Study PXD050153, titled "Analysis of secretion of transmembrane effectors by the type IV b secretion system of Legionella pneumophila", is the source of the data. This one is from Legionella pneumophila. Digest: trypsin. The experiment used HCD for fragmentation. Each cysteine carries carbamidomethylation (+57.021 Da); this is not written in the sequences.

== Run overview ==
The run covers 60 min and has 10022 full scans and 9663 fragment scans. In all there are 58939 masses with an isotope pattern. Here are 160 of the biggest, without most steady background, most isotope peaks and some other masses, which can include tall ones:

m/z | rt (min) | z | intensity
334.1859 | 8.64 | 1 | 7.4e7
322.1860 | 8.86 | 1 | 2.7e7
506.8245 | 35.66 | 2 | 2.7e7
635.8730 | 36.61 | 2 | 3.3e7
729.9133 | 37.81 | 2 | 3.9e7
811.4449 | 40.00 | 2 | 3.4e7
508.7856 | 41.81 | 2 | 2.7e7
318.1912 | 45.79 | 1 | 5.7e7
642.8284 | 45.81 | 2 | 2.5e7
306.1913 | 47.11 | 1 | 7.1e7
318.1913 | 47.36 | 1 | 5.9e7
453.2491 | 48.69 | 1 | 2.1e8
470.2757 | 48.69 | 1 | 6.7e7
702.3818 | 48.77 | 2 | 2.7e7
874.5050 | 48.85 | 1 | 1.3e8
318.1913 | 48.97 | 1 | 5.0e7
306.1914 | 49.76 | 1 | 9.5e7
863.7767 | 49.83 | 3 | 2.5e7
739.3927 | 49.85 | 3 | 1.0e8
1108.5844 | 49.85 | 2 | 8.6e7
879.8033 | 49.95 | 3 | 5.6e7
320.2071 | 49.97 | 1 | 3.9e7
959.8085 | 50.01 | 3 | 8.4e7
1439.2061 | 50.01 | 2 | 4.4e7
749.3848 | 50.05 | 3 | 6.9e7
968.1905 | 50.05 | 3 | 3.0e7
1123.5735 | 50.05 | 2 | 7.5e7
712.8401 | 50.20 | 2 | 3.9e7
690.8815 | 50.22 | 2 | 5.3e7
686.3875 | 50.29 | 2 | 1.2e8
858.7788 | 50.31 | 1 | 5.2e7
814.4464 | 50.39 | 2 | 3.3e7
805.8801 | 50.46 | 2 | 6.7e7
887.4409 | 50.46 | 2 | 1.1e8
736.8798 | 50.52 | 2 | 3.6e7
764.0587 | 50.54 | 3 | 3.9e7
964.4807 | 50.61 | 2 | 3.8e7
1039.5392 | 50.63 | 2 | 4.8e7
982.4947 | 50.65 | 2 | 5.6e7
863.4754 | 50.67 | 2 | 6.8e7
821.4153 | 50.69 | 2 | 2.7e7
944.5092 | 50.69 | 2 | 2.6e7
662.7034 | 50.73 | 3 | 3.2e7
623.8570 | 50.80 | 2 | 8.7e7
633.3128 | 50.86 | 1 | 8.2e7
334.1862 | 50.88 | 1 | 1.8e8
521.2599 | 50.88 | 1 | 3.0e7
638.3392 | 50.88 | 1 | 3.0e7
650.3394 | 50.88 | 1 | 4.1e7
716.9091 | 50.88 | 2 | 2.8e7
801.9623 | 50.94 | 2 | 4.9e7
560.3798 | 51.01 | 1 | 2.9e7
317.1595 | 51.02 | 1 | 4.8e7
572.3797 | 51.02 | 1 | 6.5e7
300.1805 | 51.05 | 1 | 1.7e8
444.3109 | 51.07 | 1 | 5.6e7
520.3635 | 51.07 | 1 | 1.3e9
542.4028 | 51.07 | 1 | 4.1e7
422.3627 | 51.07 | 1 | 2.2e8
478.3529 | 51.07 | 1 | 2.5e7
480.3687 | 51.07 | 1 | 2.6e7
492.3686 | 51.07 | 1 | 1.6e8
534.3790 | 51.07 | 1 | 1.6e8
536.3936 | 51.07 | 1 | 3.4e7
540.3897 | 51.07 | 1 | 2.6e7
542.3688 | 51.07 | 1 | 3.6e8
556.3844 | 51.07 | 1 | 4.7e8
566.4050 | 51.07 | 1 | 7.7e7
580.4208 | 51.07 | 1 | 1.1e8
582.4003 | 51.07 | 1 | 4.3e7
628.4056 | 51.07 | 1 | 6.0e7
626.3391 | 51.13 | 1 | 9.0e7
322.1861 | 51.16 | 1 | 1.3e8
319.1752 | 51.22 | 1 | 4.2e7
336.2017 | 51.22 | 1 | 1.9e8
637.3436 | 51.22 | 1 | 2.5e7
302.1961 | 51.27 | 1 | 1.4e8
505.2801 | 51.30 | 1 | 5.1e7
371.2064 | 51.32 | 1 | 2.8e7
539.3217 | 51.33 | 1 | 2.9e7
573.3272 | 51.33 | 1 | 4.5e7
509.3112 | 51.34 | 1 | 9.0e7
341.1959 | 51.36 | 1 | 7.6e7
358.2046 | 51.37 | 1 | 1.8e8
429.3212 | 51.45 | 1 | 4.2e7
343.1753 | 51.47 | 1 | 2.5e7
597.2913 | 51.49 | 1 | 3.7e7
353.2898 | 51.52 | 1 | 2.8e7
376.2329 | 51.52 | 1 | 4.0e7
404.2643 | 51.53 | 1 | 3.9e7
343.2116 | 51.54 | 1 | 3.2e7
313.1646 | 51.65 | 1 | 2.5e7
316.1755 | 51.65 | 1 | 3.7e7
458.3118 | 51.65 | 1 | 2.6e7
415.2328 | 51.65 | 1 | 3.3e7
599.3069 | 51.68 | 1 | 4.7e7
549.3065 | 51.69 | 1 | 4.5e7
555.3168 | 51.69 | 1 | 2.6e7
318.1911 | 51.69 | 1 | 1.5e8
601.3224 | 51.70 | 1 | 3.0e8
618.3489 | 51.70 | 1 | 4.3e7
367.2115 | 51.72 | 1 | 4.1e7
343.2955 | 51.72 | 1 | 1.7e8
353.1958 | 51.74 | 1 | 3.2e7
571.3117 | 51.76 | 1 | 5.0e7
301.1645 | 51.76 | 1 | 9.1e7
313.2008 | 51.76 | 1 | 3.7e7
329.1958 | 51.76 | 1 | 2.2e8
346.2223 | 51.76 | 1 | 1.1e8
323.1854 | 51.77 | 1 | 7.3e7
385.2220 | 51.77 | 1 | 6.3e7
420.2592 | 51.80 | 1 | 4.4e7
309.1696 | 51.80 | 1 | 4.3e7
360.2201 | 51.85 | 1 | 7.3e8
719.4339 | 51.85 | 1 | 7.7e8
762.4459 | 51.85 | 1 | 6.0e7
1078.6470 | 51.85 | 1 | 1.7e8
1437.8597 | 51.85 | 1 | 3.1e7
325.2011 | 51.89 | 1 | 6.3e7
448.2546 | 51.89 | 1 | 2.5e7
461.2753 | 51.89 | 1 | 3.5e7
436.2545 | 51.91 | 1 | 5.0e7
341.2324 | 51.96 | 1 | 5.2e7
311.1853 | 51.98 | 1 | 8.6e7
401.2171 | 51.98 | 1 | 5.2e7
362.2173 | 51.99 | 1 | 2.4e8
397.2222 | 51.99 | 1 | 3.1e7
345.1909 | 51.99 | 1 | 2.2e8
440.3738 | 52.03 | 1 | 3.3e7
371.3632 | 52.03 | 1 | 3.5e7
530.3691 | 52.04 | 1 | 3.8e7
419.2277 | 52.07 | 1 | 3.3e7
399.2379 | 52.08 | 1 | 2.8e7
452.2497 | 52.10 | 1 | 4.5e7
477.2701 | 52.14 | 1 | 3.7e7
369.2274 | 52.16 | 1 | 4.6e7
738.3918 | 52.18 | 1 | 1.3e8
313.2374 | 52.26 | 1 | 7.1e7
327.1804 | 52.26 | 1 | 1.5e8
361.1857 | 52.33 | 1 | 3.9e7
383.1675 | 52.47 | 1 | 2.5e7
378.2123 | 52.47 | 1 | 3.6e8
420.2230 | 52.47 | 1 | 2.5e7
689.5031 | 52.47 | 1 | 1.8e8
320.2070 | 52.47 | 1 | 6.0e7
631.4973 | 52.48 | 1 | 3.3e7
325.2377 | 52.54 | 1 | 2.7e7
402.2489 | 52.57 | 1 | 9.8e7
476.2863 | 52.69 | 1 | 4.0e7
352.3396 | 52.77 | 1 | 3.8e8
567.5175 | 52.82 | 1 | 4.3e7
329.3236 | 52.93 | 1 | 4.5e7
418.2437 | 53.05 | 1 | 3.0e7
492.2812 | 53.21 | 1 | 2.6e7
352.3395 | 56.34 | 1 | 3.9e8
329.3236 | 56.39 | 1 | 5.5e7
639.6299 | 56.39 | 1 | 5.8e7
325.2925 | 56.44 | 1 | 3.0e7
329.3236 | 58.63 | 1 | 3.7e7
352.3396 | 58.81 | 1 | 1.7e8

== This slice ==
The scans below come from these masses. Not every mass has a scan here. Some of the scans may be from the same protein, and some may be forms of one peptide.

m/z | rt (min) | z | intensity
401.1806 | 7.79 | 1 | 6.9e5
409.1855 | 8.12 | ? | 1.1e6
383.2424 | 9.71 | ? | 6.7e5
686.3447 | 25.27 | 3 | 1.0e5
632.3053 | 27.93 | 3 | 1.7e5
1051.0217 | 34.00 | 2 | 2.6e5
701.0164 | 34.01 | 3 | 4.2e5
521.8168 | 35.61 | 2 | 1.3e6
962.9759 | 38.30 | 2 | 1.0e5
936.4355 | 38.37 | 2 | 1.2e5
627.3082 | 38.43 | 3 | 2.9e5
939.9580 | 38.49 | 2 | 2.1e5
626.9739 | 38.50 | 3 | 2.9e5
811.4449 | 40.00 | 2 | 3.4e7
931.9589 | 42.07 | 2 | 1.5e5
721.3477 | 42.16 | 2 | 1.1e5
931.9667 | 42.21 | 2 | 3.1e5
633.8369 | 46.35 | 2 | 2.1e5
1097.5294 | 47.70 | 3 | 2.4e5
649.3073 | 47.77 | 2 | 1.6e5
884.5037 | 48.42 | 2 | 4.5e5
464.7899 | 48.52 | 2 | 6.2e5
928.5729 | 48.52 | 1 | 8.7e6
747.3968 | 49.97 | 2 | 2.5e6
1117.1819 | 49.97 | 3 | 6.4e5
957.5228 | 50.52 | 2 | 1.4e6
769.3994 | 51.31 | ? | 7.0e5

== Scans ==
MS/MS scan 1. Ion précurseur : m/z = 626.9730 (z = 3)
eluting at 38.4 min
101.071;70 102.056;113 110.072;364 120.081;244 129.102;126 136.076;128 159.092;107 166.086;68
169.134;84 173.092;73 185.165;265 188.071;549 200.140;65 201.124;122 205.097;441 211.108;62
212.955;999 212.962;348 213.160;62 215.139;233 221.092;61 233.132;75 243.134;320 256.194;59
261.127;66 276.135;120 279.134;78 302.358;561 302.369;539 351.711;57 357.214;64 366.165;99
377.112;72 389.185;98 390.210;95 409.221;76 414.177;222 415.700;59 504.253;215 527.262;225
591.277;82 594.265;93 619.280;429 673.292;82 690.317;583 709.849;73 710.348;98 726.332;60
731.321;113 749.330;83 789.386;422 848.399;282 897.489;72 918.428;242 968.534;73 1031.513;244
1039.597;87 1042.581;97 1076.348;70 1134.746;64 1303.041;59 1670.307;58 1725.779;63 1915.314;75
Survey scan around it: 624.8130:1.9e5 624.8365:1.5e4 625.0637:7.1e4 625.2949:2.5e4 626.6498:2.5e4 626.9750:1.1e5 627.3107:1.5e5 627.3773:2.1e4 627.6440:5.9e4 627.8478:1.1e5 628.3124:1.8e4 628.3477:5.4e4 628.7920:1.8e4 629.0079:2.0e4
Fragment assignments: 101.071: imm(Q), 102.056: imm(E), 233.132: a2, 261.127: b2, 389.185: b3, 390.210: y4, 504.253: y5, 619.280: y6, 673.292: y7-NH3, 690.317: y7, 731.321: b6-H2O, 749.330: b6, 789.386: y8, 848.399: b7, 897.489: b8-CH4SO, 918.428: y9, 1031.513: y10
First choice: M(ox)IQMQTVLEVADNSGAR
P(correct): 0.98
Close rivals: none in contention
From: Large ribosomal subunit protein uL14 (rplN, Q5ZYN3)

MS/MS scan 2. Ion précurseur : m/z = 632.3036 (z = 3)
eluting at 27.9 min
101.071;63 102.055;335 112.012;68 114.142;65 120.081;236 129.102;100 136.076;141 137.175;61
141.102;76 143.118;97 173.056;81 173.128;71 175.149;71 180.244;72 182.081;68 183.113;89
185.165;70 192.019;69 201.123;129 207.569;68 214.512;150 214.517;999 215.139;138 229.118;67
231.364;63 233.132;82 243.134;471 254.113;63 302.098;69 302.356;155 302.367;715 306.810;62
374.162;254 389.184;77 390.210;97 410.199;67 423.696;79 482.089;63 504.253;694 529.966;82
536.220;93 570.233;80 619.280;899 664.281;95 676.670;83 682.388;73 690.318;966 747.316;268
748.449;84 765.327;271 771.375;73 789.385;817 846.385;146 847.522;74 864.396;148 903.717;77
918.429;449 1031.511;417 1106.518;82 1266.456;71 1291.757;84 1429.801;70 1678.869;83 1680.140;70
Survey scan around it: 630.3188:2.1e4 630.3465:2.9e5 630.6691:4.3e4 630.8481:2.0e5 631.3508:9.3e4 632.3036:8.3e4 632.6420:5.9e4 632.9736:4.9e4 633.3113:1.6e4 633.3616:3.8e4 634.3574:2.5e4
Against scan 1, this peptide measures about 15.99 Da heavier. Recurring here: that scan's b3, y4, y5, y6, y7, y8, y9 and y10. Shifted by that mass: scan 1's b6 to 765.327, b7 to 864.396.
Fragment assignments: 101.071: imm(Q), 102.055: imm(E), 173.128: TV-CO internal, 183.113: TV-H2O internal, 201.123: TV internal, 215.139: LE-CO internal, 229.118: EV internal, 233.132: a2, 243.134: LE internal, 389.184: b3, 390.210: y4, 504.253: y5, 536.220: b4, 619.280: y6, 664.281: b5, 690.318: y7, 747.316: b6-H2O, 765.327: b6, 771.375: y8-H2O, 789.385: y8, 846.385: b7-H2O, 864.396: b7, 918.429: y9, 1031.511: y10, 1106.518: b9
First choice: M(ox)IQM(ox)QTVLEVADNSGAR
P(correct): 0.99
Close rivals: none in contention
From: Large ribosomal subunit protein uL14 (rplN, Q5ZYN3)

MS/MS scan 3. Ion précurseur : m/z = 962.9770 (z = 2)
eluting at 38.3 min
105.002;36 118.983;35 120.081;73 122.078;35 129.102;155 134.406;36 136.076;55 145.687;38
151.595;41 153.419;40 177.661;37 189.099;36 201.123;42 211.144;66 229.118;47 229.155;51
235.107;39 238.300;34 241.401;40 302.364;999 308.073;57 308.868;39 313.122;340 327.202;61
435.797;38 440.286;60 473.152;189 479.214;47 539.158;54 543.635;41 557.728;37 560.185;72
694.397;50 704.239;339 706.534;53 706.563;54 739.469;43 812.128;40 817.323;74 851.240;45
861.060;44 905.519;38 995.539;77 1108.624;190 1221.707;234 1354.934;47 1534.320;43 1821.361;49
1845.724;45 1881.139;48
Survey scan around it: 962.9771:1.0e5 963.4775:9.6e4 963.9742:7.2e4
Fragment assignments: 120.081: imm(F), 211.144: b2, 313.122: y2, 327.202: PTK internal, 440.286: b4, 473.152: y3, 560.185: y4, 704.239: y6, 817.323: y7, 995.539: b9, 1108.624: b10, 1221.707: b11
First choice: LPTKPTEVELISGSCM(ox)F
P(correct): 0.99
Close rivals: none in contention
From: Glycosyltransferase family 2 protein (C3928_04590, A0A2S6F1L0)

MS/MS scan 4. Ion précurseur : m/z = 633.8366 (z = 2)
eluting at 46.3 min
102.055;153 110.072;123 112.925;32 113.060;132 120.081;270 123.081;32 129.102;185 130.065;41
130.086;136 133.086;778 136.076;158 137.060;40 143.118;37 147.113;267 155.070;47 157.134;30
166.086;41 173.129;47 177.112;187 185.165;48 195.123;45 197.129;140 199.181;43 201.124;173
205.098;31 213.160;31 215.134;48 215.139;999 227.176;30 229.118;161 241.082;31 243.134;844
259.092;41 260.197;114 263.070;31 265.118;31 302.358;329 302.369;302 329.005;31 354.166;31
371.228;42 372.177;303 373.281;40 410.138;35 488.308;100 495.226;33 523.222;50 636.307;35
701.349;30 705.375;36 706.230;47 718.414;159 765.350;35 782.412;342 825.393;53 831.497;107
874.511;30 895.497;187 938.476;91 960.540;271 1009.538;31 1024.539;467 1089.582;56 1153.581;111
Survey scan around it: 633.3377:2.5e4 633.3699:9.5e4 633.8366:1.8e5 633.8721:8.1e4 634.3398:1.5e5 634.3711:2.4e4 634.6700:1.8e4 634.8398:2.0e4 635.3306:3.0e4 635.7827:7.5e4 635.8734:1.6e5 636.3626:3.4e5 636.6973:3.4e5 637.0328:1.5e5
Fragment assignments: 102.055: imm(E), 120.081: imm(F), 129.102: y1-H2O, 130.086: y1-NH3, 147.113: y1, 199.181: LI-CO internal, 201.124: DL-CO internal, 215.139: a2, 227.176: LI internal, 229.118: DL internal, 241.082: EE-H2O internal, 243.134: b2, 259.092: EE internal, 260.197: y2, 263.070: M(ox)D internal, 354.166: b3-H2O, 372.177: b3, 373.281: y3, 410.138: FM(ox)D internal, 488.308: y4, 523.222: LFM(ox)D internal, 718.414: y6-CH4SO, 782.412: y6, 831.497: y7-CH4SO, 895.497: y7, 960.540: y8-CH4SO, 1024.539: y8, 1089.582: y9-CH4SO, 1153.581: y9
First choice: LEELFM(ox)DLIK
P(correct): 0.99
Close rivals: none in contention
From: ABC transporter ATP-binding protein (JBK99_08325, A0AAN2S0D2)

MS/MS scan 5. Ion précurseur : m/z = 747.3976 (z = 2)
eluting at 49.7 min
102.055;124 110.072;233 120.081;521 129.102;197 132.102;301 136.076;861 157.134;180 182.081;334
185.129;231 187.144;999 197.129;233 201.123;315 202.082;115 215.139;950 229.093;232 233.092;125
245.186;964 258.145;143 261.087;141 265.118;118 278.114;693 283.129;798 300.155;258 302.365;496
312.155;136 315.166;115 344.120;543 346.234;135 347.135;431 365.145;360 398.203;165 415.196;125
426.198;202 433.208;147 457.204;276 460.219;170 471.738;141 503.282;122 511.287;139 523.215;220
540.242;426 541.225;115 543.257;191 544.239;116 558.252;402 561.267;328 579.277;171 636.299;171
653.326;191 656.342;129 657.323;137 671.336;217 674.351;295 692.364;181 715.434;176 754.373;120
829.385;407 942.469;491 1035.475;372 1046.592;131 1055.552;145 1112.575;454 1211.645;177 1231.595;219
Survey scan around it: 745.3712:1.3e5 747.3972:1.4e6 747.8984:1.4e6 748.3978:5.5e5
Fragment assignments: 132.102: y1, 136.076: imm(Y), 245.186: y2, 261.087: b2-NH3, 278.114: b2, 315.166: NSL internal, 344.120: NND internal, 346.234: y3, 347.135: b3-H2O, 365.145: b3, 457.204: INND internal, 460.219: b4-H2O, 561.267: b5-H2O, 579.277: b5, 674.351: b6-H2O, 692.364: b6, 1035.475: b9, 1231.595: b11-H2O
First choice: YNSLTINNDITLL
P(correct): 0.99
Close rivals: none in contention
From: Chymotrypsinogen A (P00766, Bos taurus), a common contaminant

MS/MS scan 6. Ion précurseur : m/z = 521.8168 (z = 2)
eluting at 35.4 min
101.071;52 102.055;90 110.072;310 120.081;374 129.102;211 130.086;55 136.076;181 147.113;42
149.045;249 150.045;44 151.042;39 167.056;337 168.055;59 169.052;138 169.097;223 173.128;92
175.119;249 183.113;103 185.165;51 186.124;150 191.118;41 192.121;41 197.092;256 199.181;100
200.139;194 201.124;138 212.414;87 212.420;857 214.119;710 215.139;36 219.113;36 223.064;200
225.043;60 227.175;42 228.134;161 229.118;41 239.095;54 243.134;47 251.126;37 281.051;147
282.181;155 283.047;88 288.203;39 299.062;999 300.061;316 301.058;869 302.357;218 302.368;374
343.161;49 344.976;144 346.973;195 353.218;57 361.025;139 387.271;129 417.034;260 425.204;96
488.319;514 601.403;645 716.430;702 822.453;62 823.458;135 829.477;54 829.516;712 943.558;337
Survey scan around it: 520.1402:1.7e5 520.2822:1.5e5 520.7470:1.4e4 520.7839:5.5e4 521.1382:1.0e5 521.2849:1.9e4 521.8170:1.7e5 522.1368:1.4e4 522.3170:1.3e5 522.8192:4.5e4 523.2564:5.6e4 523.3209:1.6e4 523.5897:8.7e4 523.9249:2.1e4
Fragment assignments: 175.119: y1, 186.124: a2, 197.092: b2-NH3, 214.119: b2, 343.161: NLD internal, 387.271: y3, 425.204: b4-NH3, 488.319: y4, 601.403: y5, 716.430: y6, 829.516: y7, 943.558: y8
First choice: VNLDLTIVR
P(correct): 0.99
Close rivals: none in contention
From: HlyD family secretion protein (JBK99_11025, A0AAN5Q2W6)

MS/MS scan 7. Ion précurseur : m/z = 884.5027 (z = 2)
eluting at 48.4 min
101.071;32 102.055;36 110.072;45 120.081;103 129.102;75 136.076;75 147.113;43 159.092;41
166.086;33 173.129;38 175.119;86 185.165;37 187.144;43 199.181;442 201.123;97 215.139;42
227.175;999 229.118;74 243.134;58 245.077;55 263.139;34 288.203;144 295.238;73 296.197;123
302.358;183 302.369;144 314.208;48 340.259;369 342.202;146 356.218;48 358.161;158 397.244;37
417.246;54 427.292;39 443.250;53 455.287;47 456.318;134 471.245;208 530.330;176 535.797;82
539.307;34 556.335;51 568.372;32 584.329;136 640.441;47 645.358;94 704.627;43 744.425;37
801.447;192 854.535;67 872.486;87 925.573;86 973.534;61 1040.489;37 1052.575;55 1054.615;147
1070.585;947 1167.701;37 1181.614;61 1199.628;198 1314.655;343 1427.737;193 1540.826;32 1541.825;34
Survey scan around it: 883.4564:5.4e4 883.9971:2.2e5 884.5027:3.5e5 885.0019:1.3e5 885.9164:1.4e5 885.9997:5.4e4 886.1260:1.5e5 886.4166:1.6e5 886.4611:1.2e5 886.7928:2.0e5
Fragment assignments: 102.055: imm(E), 175.119: y1, 199.181: a2, 201.123: LD-CO internal, 215.139: IE-CO internal, 227.175: b2, 229.118: LD internal, 243.134: IE internal, 245.077: DE internal, 288.203: y2, 340.259: b3, 342.202: ILD internal, 356.218: IEI internal, 358.161: LDE internal, 417.246: y3, 455.287: LILD internal, 471.245: ILDE internal, 530.330: y4, 535.797: y10(2+), 568.372: b5, 645.358: y5, 744.425: y6, 801.447: y7, 872.486: y8, 973.534: y9, 1052.575: y10-H2O, 1070.585: y10, 1181.614: y11-H2O, 1199.628: y11, 1314.655: y12, 1427.737: y13, 1540.826: y14, 1541.825: y14 13C
First choice: LLILDEPTAGVDIEIR via the M+1 peak
P(correct): 0.99
Close rivals: none in contention
From: ABC transporter ATP-binding protein (JBK99_08325, A0AAN2S0D2)

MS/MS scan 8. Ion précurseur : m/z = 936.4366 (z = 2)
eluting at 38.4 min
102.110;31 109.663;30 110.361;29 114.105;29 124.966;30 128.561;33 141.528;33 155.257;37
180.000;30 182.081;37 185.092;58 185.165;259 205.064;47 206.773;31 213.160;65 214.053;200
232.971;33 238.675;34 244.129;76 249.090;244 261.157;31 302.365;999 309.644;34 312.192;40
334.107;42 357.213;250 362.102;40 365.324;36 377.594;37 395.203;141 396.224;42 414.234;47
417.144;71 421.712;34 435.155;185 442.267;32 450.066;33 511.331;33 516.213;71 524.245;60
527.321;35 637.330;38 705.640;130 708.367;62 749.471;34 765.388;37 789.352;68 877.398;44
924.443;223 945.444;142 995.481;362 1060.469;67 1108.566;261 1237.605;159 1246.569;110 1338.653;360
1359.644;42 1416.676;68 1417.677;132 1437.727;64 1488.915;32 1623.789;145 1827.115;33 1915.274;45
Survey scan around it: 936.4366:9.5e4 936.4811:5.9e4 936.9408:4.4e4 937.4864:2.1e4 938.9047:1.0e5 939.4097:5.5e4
Fragment assignments: 185.092: b2-CH4SO, 249.090: b2, 334.107: M(ox)GE internal, 395.203: y3, 417.144: b4-H2O, 435.155: b4, 516.213: b5-H2O, 524.245: y4, 637.330: y5, 708.367: y6, 877.398: b8, 924.443: y8, 995.481: y9, 1108.566: y10, 1237.605: y11, 1338.653: y12, 1437.727: y13, 1623.789: y15
First choice: TM(ox)GEVTEIASEAIEGYR
P(correct): 0.99
Close rivals: none in contention
From: ATP-dependent lipid A-core flippase (msbA, Q5ZUH9)

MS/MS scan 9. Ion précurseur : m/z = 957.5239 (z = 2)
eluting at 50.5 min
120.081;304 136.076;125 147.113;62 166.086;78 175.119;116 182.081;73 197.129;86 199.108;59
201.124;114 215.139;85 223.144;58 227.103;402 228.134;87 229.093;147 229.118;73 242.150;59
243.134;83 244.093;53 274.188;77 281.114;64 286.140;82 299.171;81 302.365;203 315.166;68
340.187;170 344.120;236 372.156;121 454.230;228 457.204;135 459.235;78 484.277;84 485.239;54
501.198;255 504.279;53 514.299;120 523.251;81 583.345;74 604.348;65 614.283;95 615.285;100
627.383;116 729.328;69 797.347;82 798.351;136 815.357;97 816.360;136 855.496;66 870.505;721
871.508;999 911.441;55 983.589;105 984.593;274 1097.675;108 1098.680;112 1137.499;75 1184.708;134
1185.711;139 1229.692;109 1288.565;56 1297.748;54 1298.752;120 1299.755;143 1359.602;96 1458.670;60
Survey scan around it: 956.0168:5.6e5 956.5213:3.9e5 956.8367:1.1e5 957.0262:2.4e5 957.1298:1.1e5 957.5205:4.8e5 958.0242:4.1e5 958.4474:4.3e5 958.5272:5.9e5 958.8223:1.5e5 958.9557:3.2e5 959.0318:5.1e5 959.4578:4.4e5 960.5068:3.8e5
Fragment assignments: 120.081: imm(F), 175.119: y1, 242.150: b3, 299.171: b4, 514.299: y4, 627.383: y5, 855.496: y7, 1229.692: y10
First choice: GLAGAESVFNLLDLPLER
P(correct): 0.90
Close rivals: none in contention
From: ATP-dependent lipid A-core flippase (msbA, Q5ZUH9)

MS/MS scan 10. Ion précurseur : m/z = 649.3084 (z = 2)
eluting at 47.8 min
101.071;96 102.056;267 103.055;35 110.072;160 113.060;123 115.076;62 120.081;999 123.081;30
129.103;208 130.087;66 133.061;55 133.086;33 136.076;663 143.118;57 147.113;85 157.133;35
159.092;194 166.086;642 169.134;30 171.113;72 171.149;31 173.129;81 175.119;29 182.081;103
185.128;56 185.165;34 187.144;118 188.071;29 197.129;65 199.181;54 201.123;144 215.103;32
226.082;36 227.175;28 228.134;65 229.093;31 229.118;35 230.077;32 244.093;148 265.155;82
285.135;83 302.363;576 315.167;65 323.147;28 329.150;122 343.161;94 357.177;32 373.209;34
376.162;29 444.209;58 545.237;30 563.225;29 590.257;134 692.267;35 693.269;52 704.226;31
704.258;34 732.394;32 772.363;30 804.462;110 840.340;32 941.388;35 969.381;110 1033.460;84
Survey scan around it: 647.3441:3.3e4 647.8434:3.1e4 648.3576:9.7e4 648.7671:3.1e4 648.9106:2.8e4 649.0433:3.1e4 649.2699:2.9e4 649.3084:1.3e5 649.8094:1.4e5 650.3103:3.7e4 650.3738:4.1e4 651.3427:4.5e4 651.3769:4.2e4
Fragment assignments: 102.056: imm(E), 120.081: imm(F), 166.086: y1, 215.103: b2, 265.155: y2, 315.167: SLN internal, 329.150: b3, 343.161: NEV internal, 357.177: LNE internal, 376.162: NNF internal, 444.209: SLNE internal, 590.257: b5, 772.363: b7-H2O, 1033.460: b9
First choice: VDNNFSLNEVF
P(correct): 0.99
Close rivals: none in contention
From: ABC transporter ATP-binding protein (JBK99_08325, A0AAN2S0D2)

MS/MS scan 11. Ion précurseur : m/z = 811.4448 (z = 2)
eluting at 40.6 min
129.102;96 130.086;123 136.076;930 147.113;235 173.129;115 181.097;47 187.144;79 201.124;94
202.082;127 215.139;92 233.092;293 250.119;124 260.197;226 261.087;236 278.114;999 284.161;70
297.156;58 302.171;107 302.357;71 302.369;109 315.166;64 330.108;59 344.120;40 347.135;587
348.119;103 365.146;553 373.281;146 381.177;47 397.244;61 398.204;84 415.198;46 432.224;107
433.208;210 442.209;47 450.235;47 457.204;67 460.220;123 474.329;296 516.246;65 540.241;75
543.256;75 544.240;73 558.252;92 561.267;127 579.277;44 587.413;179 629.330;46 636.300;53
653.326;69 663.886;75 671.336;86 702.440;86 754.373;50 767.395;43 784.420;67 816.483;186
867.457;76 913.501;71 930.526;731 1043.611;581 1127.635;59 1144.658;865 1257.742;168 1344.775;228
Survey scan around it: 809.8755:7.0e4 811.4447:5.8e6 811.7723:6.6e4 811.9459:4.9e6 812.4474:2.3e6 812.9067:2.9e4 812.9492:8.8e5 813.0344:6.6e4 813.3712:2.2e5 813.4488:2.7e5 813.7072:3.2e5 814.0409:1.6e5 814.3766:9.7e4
Relative to scan 5, this peptide measures about 128.09 Da heavier. Shared peaks include scan 5's b2, b3 and b5. Shifted by that mass: scan 5's y1 to 260.197 (y2 here), y2 to 373.281 (y3 here), y3 to 474.329 (y4 here).
Fragment assignments: 129.102: y1-H2O, 130.086: y1-NH3, 136.076: imm(Y), 147.113: y1, 173.129: SL-CO internal, 187.144: LT-CO internal, 201.124: SL internal, 202.082: NS internal, 215.139: LT internal, 250.119: a2, 260.197: y2, 261.087: b2-NH3, 278.114: b2, 284.161: SLT-H2O internal, 297.156: NSL-H2O internal, 302.171: SLT internal, 315.166: NSL internal, 344.120: NND internal, 347.135: b3-H2O, 348.119: b3-NH3, 365.146: b3, 373.281: y3, 457.204: INND internal, 460.220: b4-H2O, 474.329: y4, 561.267: b5-H2O, 579.277: b5, 587.413: y5, 663.886: y12-H2O(2+), 702.440: y6, 816.483: y7, 913.501: y8-NH3, 930.526: y8, 1043.611: y9, 1127.635: y10-NH3, 1144.658: y10, 1257.742: y11, 1344.775: y12
First choice: YNSLTINNDITLLK
P(correct): 0.99
Close rivals: none in contention
From: Chymotrypsinogen A (P00766, Bos taurus), a common contaminant

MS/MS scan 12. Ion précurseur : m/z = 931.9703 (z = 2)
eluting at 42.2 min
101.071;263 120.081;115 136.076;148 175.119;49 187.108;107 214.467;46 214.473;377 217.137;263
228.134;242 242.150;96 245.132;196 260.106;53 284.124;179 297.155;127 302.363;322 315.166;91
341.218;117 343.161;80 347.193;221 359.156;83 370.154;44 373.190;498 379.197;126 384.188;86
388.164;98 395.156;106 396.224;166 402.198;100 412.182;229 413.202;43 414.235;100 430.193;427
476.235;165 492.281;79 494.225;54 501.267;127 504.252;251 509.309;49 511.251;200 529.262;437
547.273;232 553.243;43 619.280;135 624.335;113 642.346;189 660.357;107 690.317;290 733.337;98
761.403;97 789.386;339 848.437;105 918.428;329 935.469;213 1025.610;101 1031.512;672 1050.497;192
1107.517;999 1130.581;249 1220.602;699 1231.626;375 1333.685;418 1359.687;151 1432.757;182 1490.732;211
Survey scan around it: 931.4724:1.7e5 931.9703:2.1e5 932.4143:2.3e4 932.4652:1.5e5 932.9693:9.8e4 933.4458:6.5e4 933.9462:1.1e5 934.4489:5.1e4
Compared with scan 1, the neutral mass is about 15.97 Da lighter. Shared peaks include scan 1's y5, y6, y7, y8, y9 and y10.
Fragment assignments: 101.071: imm(Q), 175.119: y1, 217.137: a2, 245.132: b2, 373.190: b3, 388.164: QMQ internal, 504.252: y5, 619.280: y6, 690.317: y7, 733.337: b6, 789.386: y8, 918.428: y9, 1031.512: y10, 1130.581: y11, 1231.626: y12, 1490.732: y14
First choice: MIQMQTVLEVADNSGAR
P(correct): 0.90
Close rivals: none in contention
From: Large ribosomal subunit protein uL14 (rplN, Q5ZYN3)

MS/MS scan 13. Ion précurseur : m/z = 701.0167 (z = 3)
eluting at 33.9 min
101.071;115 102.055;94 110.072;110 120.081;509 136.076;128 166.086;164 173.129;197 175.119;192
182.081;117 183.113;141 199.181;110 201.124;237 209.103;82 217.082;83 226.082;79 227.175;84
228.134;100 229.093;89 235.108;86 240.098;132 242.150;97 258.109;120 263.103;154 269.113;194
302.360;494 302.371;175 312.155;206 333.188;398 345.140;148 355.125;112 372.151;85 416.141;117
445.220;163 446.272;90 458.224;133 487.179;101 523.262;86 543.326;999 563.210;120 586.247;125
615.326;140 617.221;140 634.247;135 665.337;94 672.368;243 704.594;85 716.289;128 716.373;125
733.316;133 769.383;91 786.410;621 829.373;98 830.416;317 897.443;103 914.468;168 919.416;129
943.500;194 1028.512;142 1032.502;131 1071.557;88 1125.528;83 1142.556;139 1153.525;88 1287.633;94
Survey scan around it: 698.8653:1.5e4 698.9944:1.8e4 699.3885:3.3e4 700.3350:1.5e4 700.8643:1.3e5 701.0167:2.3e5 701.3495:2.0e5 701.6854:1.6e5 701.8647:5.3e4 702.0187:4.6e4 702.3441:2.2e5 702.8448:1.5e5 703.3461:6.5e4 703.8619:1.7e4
Fragment assignments: 101.071: imm(Q), 102.055: imm(E), 120.081: imm(F), 175.119: y1, 199.181: LL-CO internal, 227.175: LL internal, 228.134: LN internal, 229.093: NN internal, 235.108: a2, 242.150: AAV internal, 263.103: b2, 333.188: y3, 372.151: QNE internal, 416.141: DDNA internal, 446.272: y4, 543.326: y5, 563.210: b5, 617.221: b6-NH3, 634.247: b6, 672.368: y6, 716.289: b7-NH3, 733.316: b7, 769.383: y7-NH3, 786.410: y7, 829.373: b8-NH3, 897.443: y8-NH3, 914.468: y8, 1028.512: y9, 1125.528: y10-NH3, 1142.556: y10
First choice: FDDNAAVLLNNQNEPIGTR
P(correct): 0.99
Close rivals: none in contention
From: Large ribosomal subunit protein uL14 (rplN, Q5ZYN3)

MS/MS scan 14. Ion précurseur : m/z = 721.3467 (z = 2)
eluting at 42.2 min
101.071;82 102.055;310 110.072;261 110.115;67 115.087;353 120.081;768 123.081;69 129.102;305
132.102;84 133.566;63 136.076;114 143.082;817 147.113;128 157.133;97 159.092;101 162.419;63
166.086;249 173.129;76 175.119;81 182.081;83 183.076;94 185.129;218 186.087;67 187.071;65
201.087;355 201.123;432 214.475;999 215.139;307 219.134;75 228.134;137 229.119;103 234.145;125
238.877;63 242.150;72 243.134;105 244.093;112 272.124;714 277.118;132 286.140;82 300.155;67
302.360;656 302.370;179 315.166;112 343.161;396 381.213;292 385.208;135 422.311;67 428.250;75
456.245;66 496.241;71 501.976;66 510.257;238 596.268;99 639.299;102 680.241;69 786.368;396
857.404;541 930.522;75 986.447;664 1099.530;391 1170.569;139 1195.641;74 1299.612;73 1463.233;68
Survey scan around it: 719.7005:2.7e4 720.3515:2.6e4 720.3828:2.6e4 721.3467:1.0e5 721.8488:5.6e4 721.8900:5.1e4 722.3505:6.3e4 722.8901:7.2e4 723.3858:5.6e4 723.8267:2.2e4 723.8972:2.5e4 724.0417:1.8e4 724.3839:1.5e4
Fragment assignments: 102.055: imm(E), 115.087: a2, 120.081: imm(F), 129.102: y1-H2O, 143.082: b2, 147.113: y1, 157.133: AL-CO internal, 183.076: AE-H2O internal, 185.129: AL internal, 201.087: AE internal, 215.139: LE-CO internal, 234.145: y2, 243.134: LE internal, 272.124: b3, 277.118: FE internal, 315.166: a4, 343.161: b4, 381.213: y3, 385.208: AEAL internal, 428.250: a5, 456.245: b5, 510.257: y4, 639.299: y5, 786.368: y6, 857.404: y7, 986.447: y8, 1099.530: y9, 1170.569: y10, 1299.612: y11
First choice: AAEALEAFEEFSK
P(correct): 0.99
Close rivals: none in contention
From: Carboxymuconolactone decarboxylase family protein (JBJ86_08920, A0A130ZZ98)

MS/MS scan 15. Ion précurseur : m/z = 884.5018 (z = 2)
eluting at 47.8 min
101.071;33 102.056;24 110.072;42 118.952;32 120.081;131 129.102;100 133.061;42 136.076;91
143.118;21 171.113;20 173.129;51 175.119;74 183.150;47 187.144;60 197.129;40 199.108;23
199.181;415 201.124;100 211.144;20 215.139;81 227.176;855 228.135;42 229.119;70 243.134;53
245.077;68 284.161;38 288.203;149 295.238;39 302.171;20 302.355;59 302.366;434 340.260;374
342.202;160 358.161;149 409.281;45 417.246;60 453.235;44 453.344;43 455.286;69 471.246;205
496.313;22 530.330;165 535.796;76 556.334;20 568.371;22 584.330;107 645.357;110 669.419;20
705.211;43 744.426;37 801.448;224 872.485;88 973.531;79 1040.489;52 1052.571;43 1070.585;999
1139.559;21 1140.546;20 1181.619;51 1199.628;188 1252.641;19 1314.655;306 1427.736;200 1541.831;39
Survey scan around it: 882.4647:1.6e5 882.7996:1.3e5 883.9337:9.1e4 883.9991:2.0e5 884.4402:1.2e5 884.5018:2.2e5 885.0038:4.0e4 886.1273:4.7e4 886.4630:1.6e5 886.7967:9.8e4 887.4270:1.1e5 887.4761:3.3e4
Fragment assignments: 102.056: imm(E), 171.113: PT-CO internal, 175.119: y1, 199.108: PT internal, 199.181: a2, 201.124: LD-CO internal, 215.139: IE-CO internal, 227.176: b2, 228.135: AGV internal, 229.119: LD internal, 243.134: IE internal, 245.077: DE internal, 288.203: y2, 340.260: b3, 342.202: ILD internal, 358.161: LDE internal, 417.246: y3, 453.344: b4, 455.286: LILD internal, 471.246: ILDE internal, 530.330: y4, 535.796: y10(2+), 568.371: b5, 645.357: y5, 744.426: y6, 801.448: y7, 872.485: y8, 973.531: y9, 1052.571: y10-H2O, 1070.585: y10, 1181.619: y11-H2O, 1199.628: y11, 1314.655: y12, 1427.736: y13
First choice: LLILDEPTAGVDIEIR via the M+1 peak
P(correct): 0.99
Close rivals: none in contention
From: ABC transporter ATP-binding protein (JBK99_08325, A0AAN2S0D2)

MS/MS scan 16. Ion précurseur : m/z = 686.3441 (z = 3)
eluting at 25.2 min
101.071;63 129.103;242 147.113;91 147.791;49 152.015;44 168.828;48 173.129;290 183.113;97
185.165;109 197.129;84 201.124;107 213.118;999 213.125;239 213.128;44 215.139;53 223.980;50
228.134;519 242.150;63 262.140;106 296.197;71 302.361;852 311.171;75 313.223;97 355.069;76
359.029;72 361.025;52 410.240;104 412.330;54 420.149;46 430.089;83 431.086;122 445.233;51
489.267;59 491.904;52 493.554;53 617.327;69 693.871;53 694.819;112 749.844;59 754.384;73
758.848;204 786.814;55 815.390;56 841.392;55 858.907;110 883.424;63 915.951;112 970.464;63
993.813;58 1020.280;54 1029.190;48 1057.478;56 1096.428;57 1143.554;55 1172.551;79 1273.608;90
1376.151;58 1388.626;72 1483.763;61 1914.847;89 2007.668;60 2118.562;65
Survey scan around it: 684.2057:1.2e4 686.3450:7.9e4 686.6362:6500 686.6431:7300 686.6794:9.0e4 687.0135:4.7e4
Fragment assignments: 101.071: a2, 129.103: y1-H2O, 147.113: y1, 228.134: b3, 262.140: y2, 410.240: b5-H2O, 489.267: y4, 617.327: y6, 694.819: y13(2+), 749.844: y14-H2O(2+), 754.384: y7, 758.848: y14(2+), 815.390: y15(2+), 858.907: y16(2+), 883.424: y8, 970.464: y9, 1172.551: y11, 1273.608: y12, 1388.626: y13
First choice: AGVLSLQDTTTSEHGANLDK
P(correct): 0.99
Close rivals: none in contention
From: Coiled-coil-containing protein (legC6, Q5ZV52)

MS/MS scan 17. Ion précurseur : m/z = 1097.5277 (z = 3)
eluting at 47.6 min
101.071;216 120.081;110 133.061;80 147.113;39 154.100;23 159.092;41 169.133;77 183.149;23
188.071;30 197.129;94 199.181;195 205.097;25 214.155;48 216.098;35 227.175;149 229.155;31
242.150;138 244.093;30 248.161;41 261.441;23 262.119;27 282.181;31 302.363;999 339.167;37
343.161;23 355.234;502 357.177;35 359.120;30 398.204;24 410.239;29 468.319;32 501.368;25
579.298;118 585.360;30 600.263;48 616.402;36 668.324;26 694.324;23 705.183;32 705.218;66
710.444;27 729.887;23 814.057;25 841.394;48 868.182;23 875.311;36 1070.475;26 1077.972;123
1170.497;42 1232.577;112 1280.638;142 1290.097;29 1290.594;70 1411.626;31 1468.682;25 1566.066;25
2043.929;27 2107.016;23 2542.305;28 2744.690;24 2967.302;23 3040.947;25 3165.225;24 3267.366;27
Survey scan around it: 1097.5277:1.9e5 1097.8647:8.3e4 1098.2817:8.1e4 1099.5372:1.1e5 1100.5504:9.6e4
Fragment assignments: 101.071: imm(Q), 120.081: imm(F), 147.113: y1, 199.181: a2, 227.175: b2, 248.161: y2, 339.167: INE-H2O internal, 355.234: b3, 357.177: INE internal, 359.120: NED internal, 468.319: b4, 579.298: y5, 694.324: y6, 841.394: y7, 1077.972: y19(2+), 1232.577: y22(2+), 1280.638: y12, 1290.097: y23(2+), 1290.594: y23(2+) 13C, 1411.626: y25(2+)
First choice: ILQINEDPLVSCDFNHNPASAIFDTTETK via the M+1 peak
P(correct): 0.80
Close rivals: ILQIN(deam)EDPLVSCDFNHNPASAIFDTTETK - 0.05
The 1 Da shift has two readings: isotope or deamidation.
From: Glyceraldehyde-3-phosphate dehydrogenase (gap, A0A2S6F9K0)

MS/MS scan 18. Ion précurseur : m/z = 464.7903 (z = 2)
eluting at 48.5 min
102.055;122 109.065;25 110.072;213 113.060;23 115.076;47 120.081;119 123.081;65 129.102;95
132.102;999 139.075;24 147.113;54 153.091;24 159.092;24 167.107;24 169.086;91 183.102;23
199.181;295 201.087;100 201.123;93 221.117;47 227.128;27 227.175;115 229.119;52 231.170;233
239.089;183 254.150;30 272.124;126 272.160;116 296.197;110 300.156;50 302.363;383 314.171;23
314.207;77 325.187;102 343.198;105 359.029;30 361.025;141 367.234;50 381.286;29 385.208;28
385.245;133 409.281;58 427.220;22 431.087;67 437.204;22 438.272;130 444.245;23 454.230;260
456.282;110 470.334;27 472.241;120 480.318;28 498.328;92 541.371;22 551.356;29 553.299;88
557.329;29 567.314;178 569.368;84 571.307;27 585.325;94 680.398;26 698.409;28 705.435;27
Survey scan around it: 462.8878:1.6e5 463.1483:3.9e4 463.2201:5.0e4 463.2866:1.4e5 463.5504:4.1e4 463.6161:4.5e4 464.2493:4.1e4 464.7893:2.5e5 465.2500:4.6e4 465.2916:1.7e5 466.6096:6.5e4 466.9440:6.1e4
Fragment assignments: 102.055: imm(E), 132.102: y1, 199.181: a2, 227.175: b2, 231.170: y2, 254.150: SLA-H2O internal, 272.124: AAE internal, 272.160: SLA internal, 296.197: b3-H2O, 300.156: AEV internal, 314.207: b3, 343.198: SLAA internal, 385.208: LAAE internal, 385.245: ISLA internal, 409.281: b4-H2O, 470.334: a5, 480.318: b5-H2O, 498.328: b5, 541.371: a6, 551.356: b6-H2O, 569.368: b6, 680.398: b7-H2O, 698.409: b7
First choice: IISLAAEVL
P(correct): 0.90
Close rivals: none in contention
From: Large ribosomal subunit protein uL14 (rplN, Q5ZYN3)

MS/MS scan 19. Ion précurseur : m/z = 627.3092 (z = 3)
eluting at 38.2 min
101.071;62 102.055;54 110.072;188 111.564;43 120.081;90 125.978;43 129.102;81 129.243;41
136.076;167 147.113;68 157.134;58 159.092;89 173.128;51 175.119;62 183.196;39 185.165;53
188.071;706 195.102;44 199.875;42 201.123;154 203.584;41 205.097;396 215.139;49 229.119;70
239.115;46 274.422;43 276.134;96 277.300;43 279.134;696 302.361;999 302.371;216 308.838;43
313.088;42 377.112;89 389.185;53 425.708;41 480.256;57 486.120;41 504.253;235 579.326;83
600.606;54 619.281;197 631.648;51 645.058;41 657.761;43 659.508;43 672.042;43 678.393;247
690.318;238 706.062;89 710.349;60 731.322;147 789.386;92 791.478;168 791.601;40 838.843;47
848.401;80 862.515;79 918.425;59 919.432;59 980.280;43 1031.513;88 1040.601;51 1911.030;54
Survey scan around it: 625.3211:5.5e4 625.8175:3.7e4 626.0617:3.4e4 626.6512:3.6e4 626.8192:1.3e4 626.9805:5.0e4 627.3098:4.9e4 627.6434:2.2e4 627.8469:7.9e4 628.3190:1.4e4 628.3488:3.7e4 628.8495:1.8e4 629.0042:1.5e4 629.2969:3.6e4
Fragment assignments: 101.071: imm(Q), 102.055: imm(E), 175.119: y1, 389.185: b3, 504.253: y5, 619.281: y6, 690.318: y7, 731.322: b6-H2O, 789.386: y8, 848.401: b7, 918.425: y9, 919.432: y9 13C, 1031.513: y10
First choice: M(ox)IQMQTVLEVADNSGAR via the M+1 peak
P(correct): 0.85
Close rivals: MIQM(ox)QTVLEVADNSGAR via the M+1 peak - 0.10
These differ only in where the modification sits.
From: Large ribosomal subunit protein uL14 (rplN, Q5ZYN3)

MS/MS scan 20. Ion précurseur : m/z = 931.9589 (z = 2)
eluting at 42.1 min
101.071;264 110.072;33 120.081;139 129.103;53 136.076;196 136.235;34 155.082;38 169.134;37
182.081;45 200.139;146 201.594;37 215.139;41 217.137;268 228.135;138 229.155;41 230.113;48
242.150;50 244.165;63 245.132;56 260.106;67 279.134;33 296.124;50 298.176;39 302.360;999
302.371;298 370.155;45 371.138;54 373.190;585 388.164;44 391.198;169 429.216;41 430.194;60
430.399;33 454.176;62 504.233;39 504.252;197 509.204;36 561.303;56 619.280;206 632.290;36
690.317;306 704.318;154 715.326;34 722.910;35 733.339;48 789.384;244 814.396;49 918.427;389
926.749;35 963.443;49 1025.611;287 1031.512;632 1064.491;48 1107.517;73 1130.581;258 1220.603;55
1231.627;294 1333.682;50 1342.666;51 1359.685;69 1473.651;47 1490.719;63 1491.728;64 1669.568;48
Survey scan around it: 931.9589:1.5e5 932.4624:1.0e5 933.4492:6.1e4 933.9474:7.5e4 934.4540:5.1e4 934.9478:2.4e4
Same precursor as scan 12 and at about the same time. The peaks in common include that scan's y6, y7, y8, y9, y10, y11, y12 and y14.
Fragment assignments: 101.071: imm(Q), 217.137: a2, 230.113: QT internal, 242.150: IQ internal, 245.132: b2, 260.106: QM internal, 373.190: b3, 388.164: QMQ internal, 504.233: b4, 504.252: y5, 619.280: y6, 632.290: b5, 690.317: y7, 715.326: b6-H2O, 733.339: b6, 789.384: y8, 814.396: b7-H2O, 918.427: y9, 1031.512: y10, 1130.581: y11, 1231.627: y12, 1342.666: y13-NH3, 1490.719: y14, 1491.728: y14 13C
First choice: MIQMQTVLEVADNSGAR
P(correct): 0.99
Close rivals: none in contention
From: Large ribosomal subunit protein uL14 (rplN, Q5ZYN3)

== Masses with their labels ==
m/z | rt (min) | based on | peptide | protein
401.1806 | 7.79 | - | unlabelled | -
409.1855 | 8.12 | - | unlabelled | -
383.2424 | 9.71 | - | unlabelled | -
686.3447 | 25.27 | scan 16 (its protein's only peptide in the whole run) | AGVLSLQDTTTSEHGANLDK | legC6 (rests on one peptide)
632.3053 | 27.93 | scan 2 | M(ox)IQM(ox)QTVLEVADNSGAR | rplN
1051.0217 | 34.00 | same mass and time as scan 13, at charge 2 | FDDNAAVLLNNQNEPIGTR | rplN
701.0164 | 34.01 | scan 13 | FDDNAAVLLNNQNEPIGTR | rplN
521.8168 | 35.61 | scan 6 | VNLDLTIVR | HlyD family secretion protein (A0AAN5Q2W6)
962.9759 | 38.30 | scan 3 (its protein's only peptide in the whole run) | LPTKPTEVELISGSCM(ox)F | Glycosyltransferase family 2 protein (A0A2S6F1L0) (rests on one peptide)
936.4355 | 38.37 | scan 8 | TM(ox)GEVTEIASEAIEGYR | msbA
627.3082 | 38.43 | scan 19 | M(ox)IQMQTVLEVADNSGAR via the M+1 peak (site uncertain) | rplN
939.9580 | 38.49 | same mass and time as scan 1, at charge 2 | M(ox)IQMQTVLEVADNSGAR | rplN
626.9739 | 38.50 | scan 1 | M(ox)IQMQTVLEVADNSGAR | rplN
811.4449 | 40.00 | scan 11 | YNSLTINNDITLLK | Chymotrypsinogen A (P00766) of Bos taurus, a contaminant
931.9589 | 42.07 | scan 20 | MIQMQTVLEVADNSGAR | rplN
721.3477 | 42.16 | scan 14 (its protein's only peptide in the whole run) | AAEALEAFEEFSK | Carboxymuconolactone decarboxylase family protein (A0A130ZZ98) (rests on one peptide)
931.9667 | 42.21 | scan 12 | MIQMQTVLEVADNSGAR | rplN
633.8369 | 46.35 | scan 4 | LEELFM(ox)DLIK | ABC transporter ATP-binding protein (A0AAN2S0D2)
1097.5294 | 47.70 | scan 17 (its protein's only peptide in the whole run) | ILQINEDPLVSCDFNHNPASAIFDTTETK via the M+1 peak (uncertain) | gap (rests on one peptide)
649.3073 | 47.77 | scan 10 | VDNNFSLNEVF | ABC transporter ATP-binding protein (A0AAN2S0D2)
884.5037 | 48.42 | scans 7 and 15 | LLILDEPTAGVDIEIR via the M+1 peak | ABC transporter ATP-binding protein (A0AAN2S0D2)
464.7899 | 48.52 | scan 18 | IISLAAEVL | rplN
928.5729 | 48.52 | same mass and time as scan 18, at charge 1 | IISLAAEVL | rplN
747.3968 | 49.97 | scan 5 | YNSLTINNDITLL | Chymotrypsinogen A (P00766) of Bos taurus, a contaminant
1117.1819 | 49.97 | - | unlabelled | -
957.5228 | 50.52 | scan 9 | GLAGAESVFNLLDLPLER | msbA
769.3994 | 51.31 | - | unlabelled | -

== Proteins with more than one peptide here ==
- Scans 1, 2, 12, 13, 18, 19 and 20: 3 peptides of Large ribosomal subunit protein uL14 (rplN, Q5ZYN3). These scans cover residues 1-17, 79-97 and 113-121 of its 121 residues.
- Scans 4, 7, 10 and 15: 3 peptides of ABC transporter ATP-binding protein (JBK99_08325, A0AAN2S0D2). These scans cover residues 156-171, 262-272 and 292-301 of its 304 residues.
- Scans 5 and 11: 2 peptides of Chymotrypsinogen A (P00766, Bos taurus), a common contaminant. These scans cover residues 94-107 of its 245 residues.
- Scans 8 and 9: 2 peptides of ATP-dependent lipid A-core flippase (msbA, Q5ZUH9). These scans cover residues 199-215 and 311-328 of its 588 residues.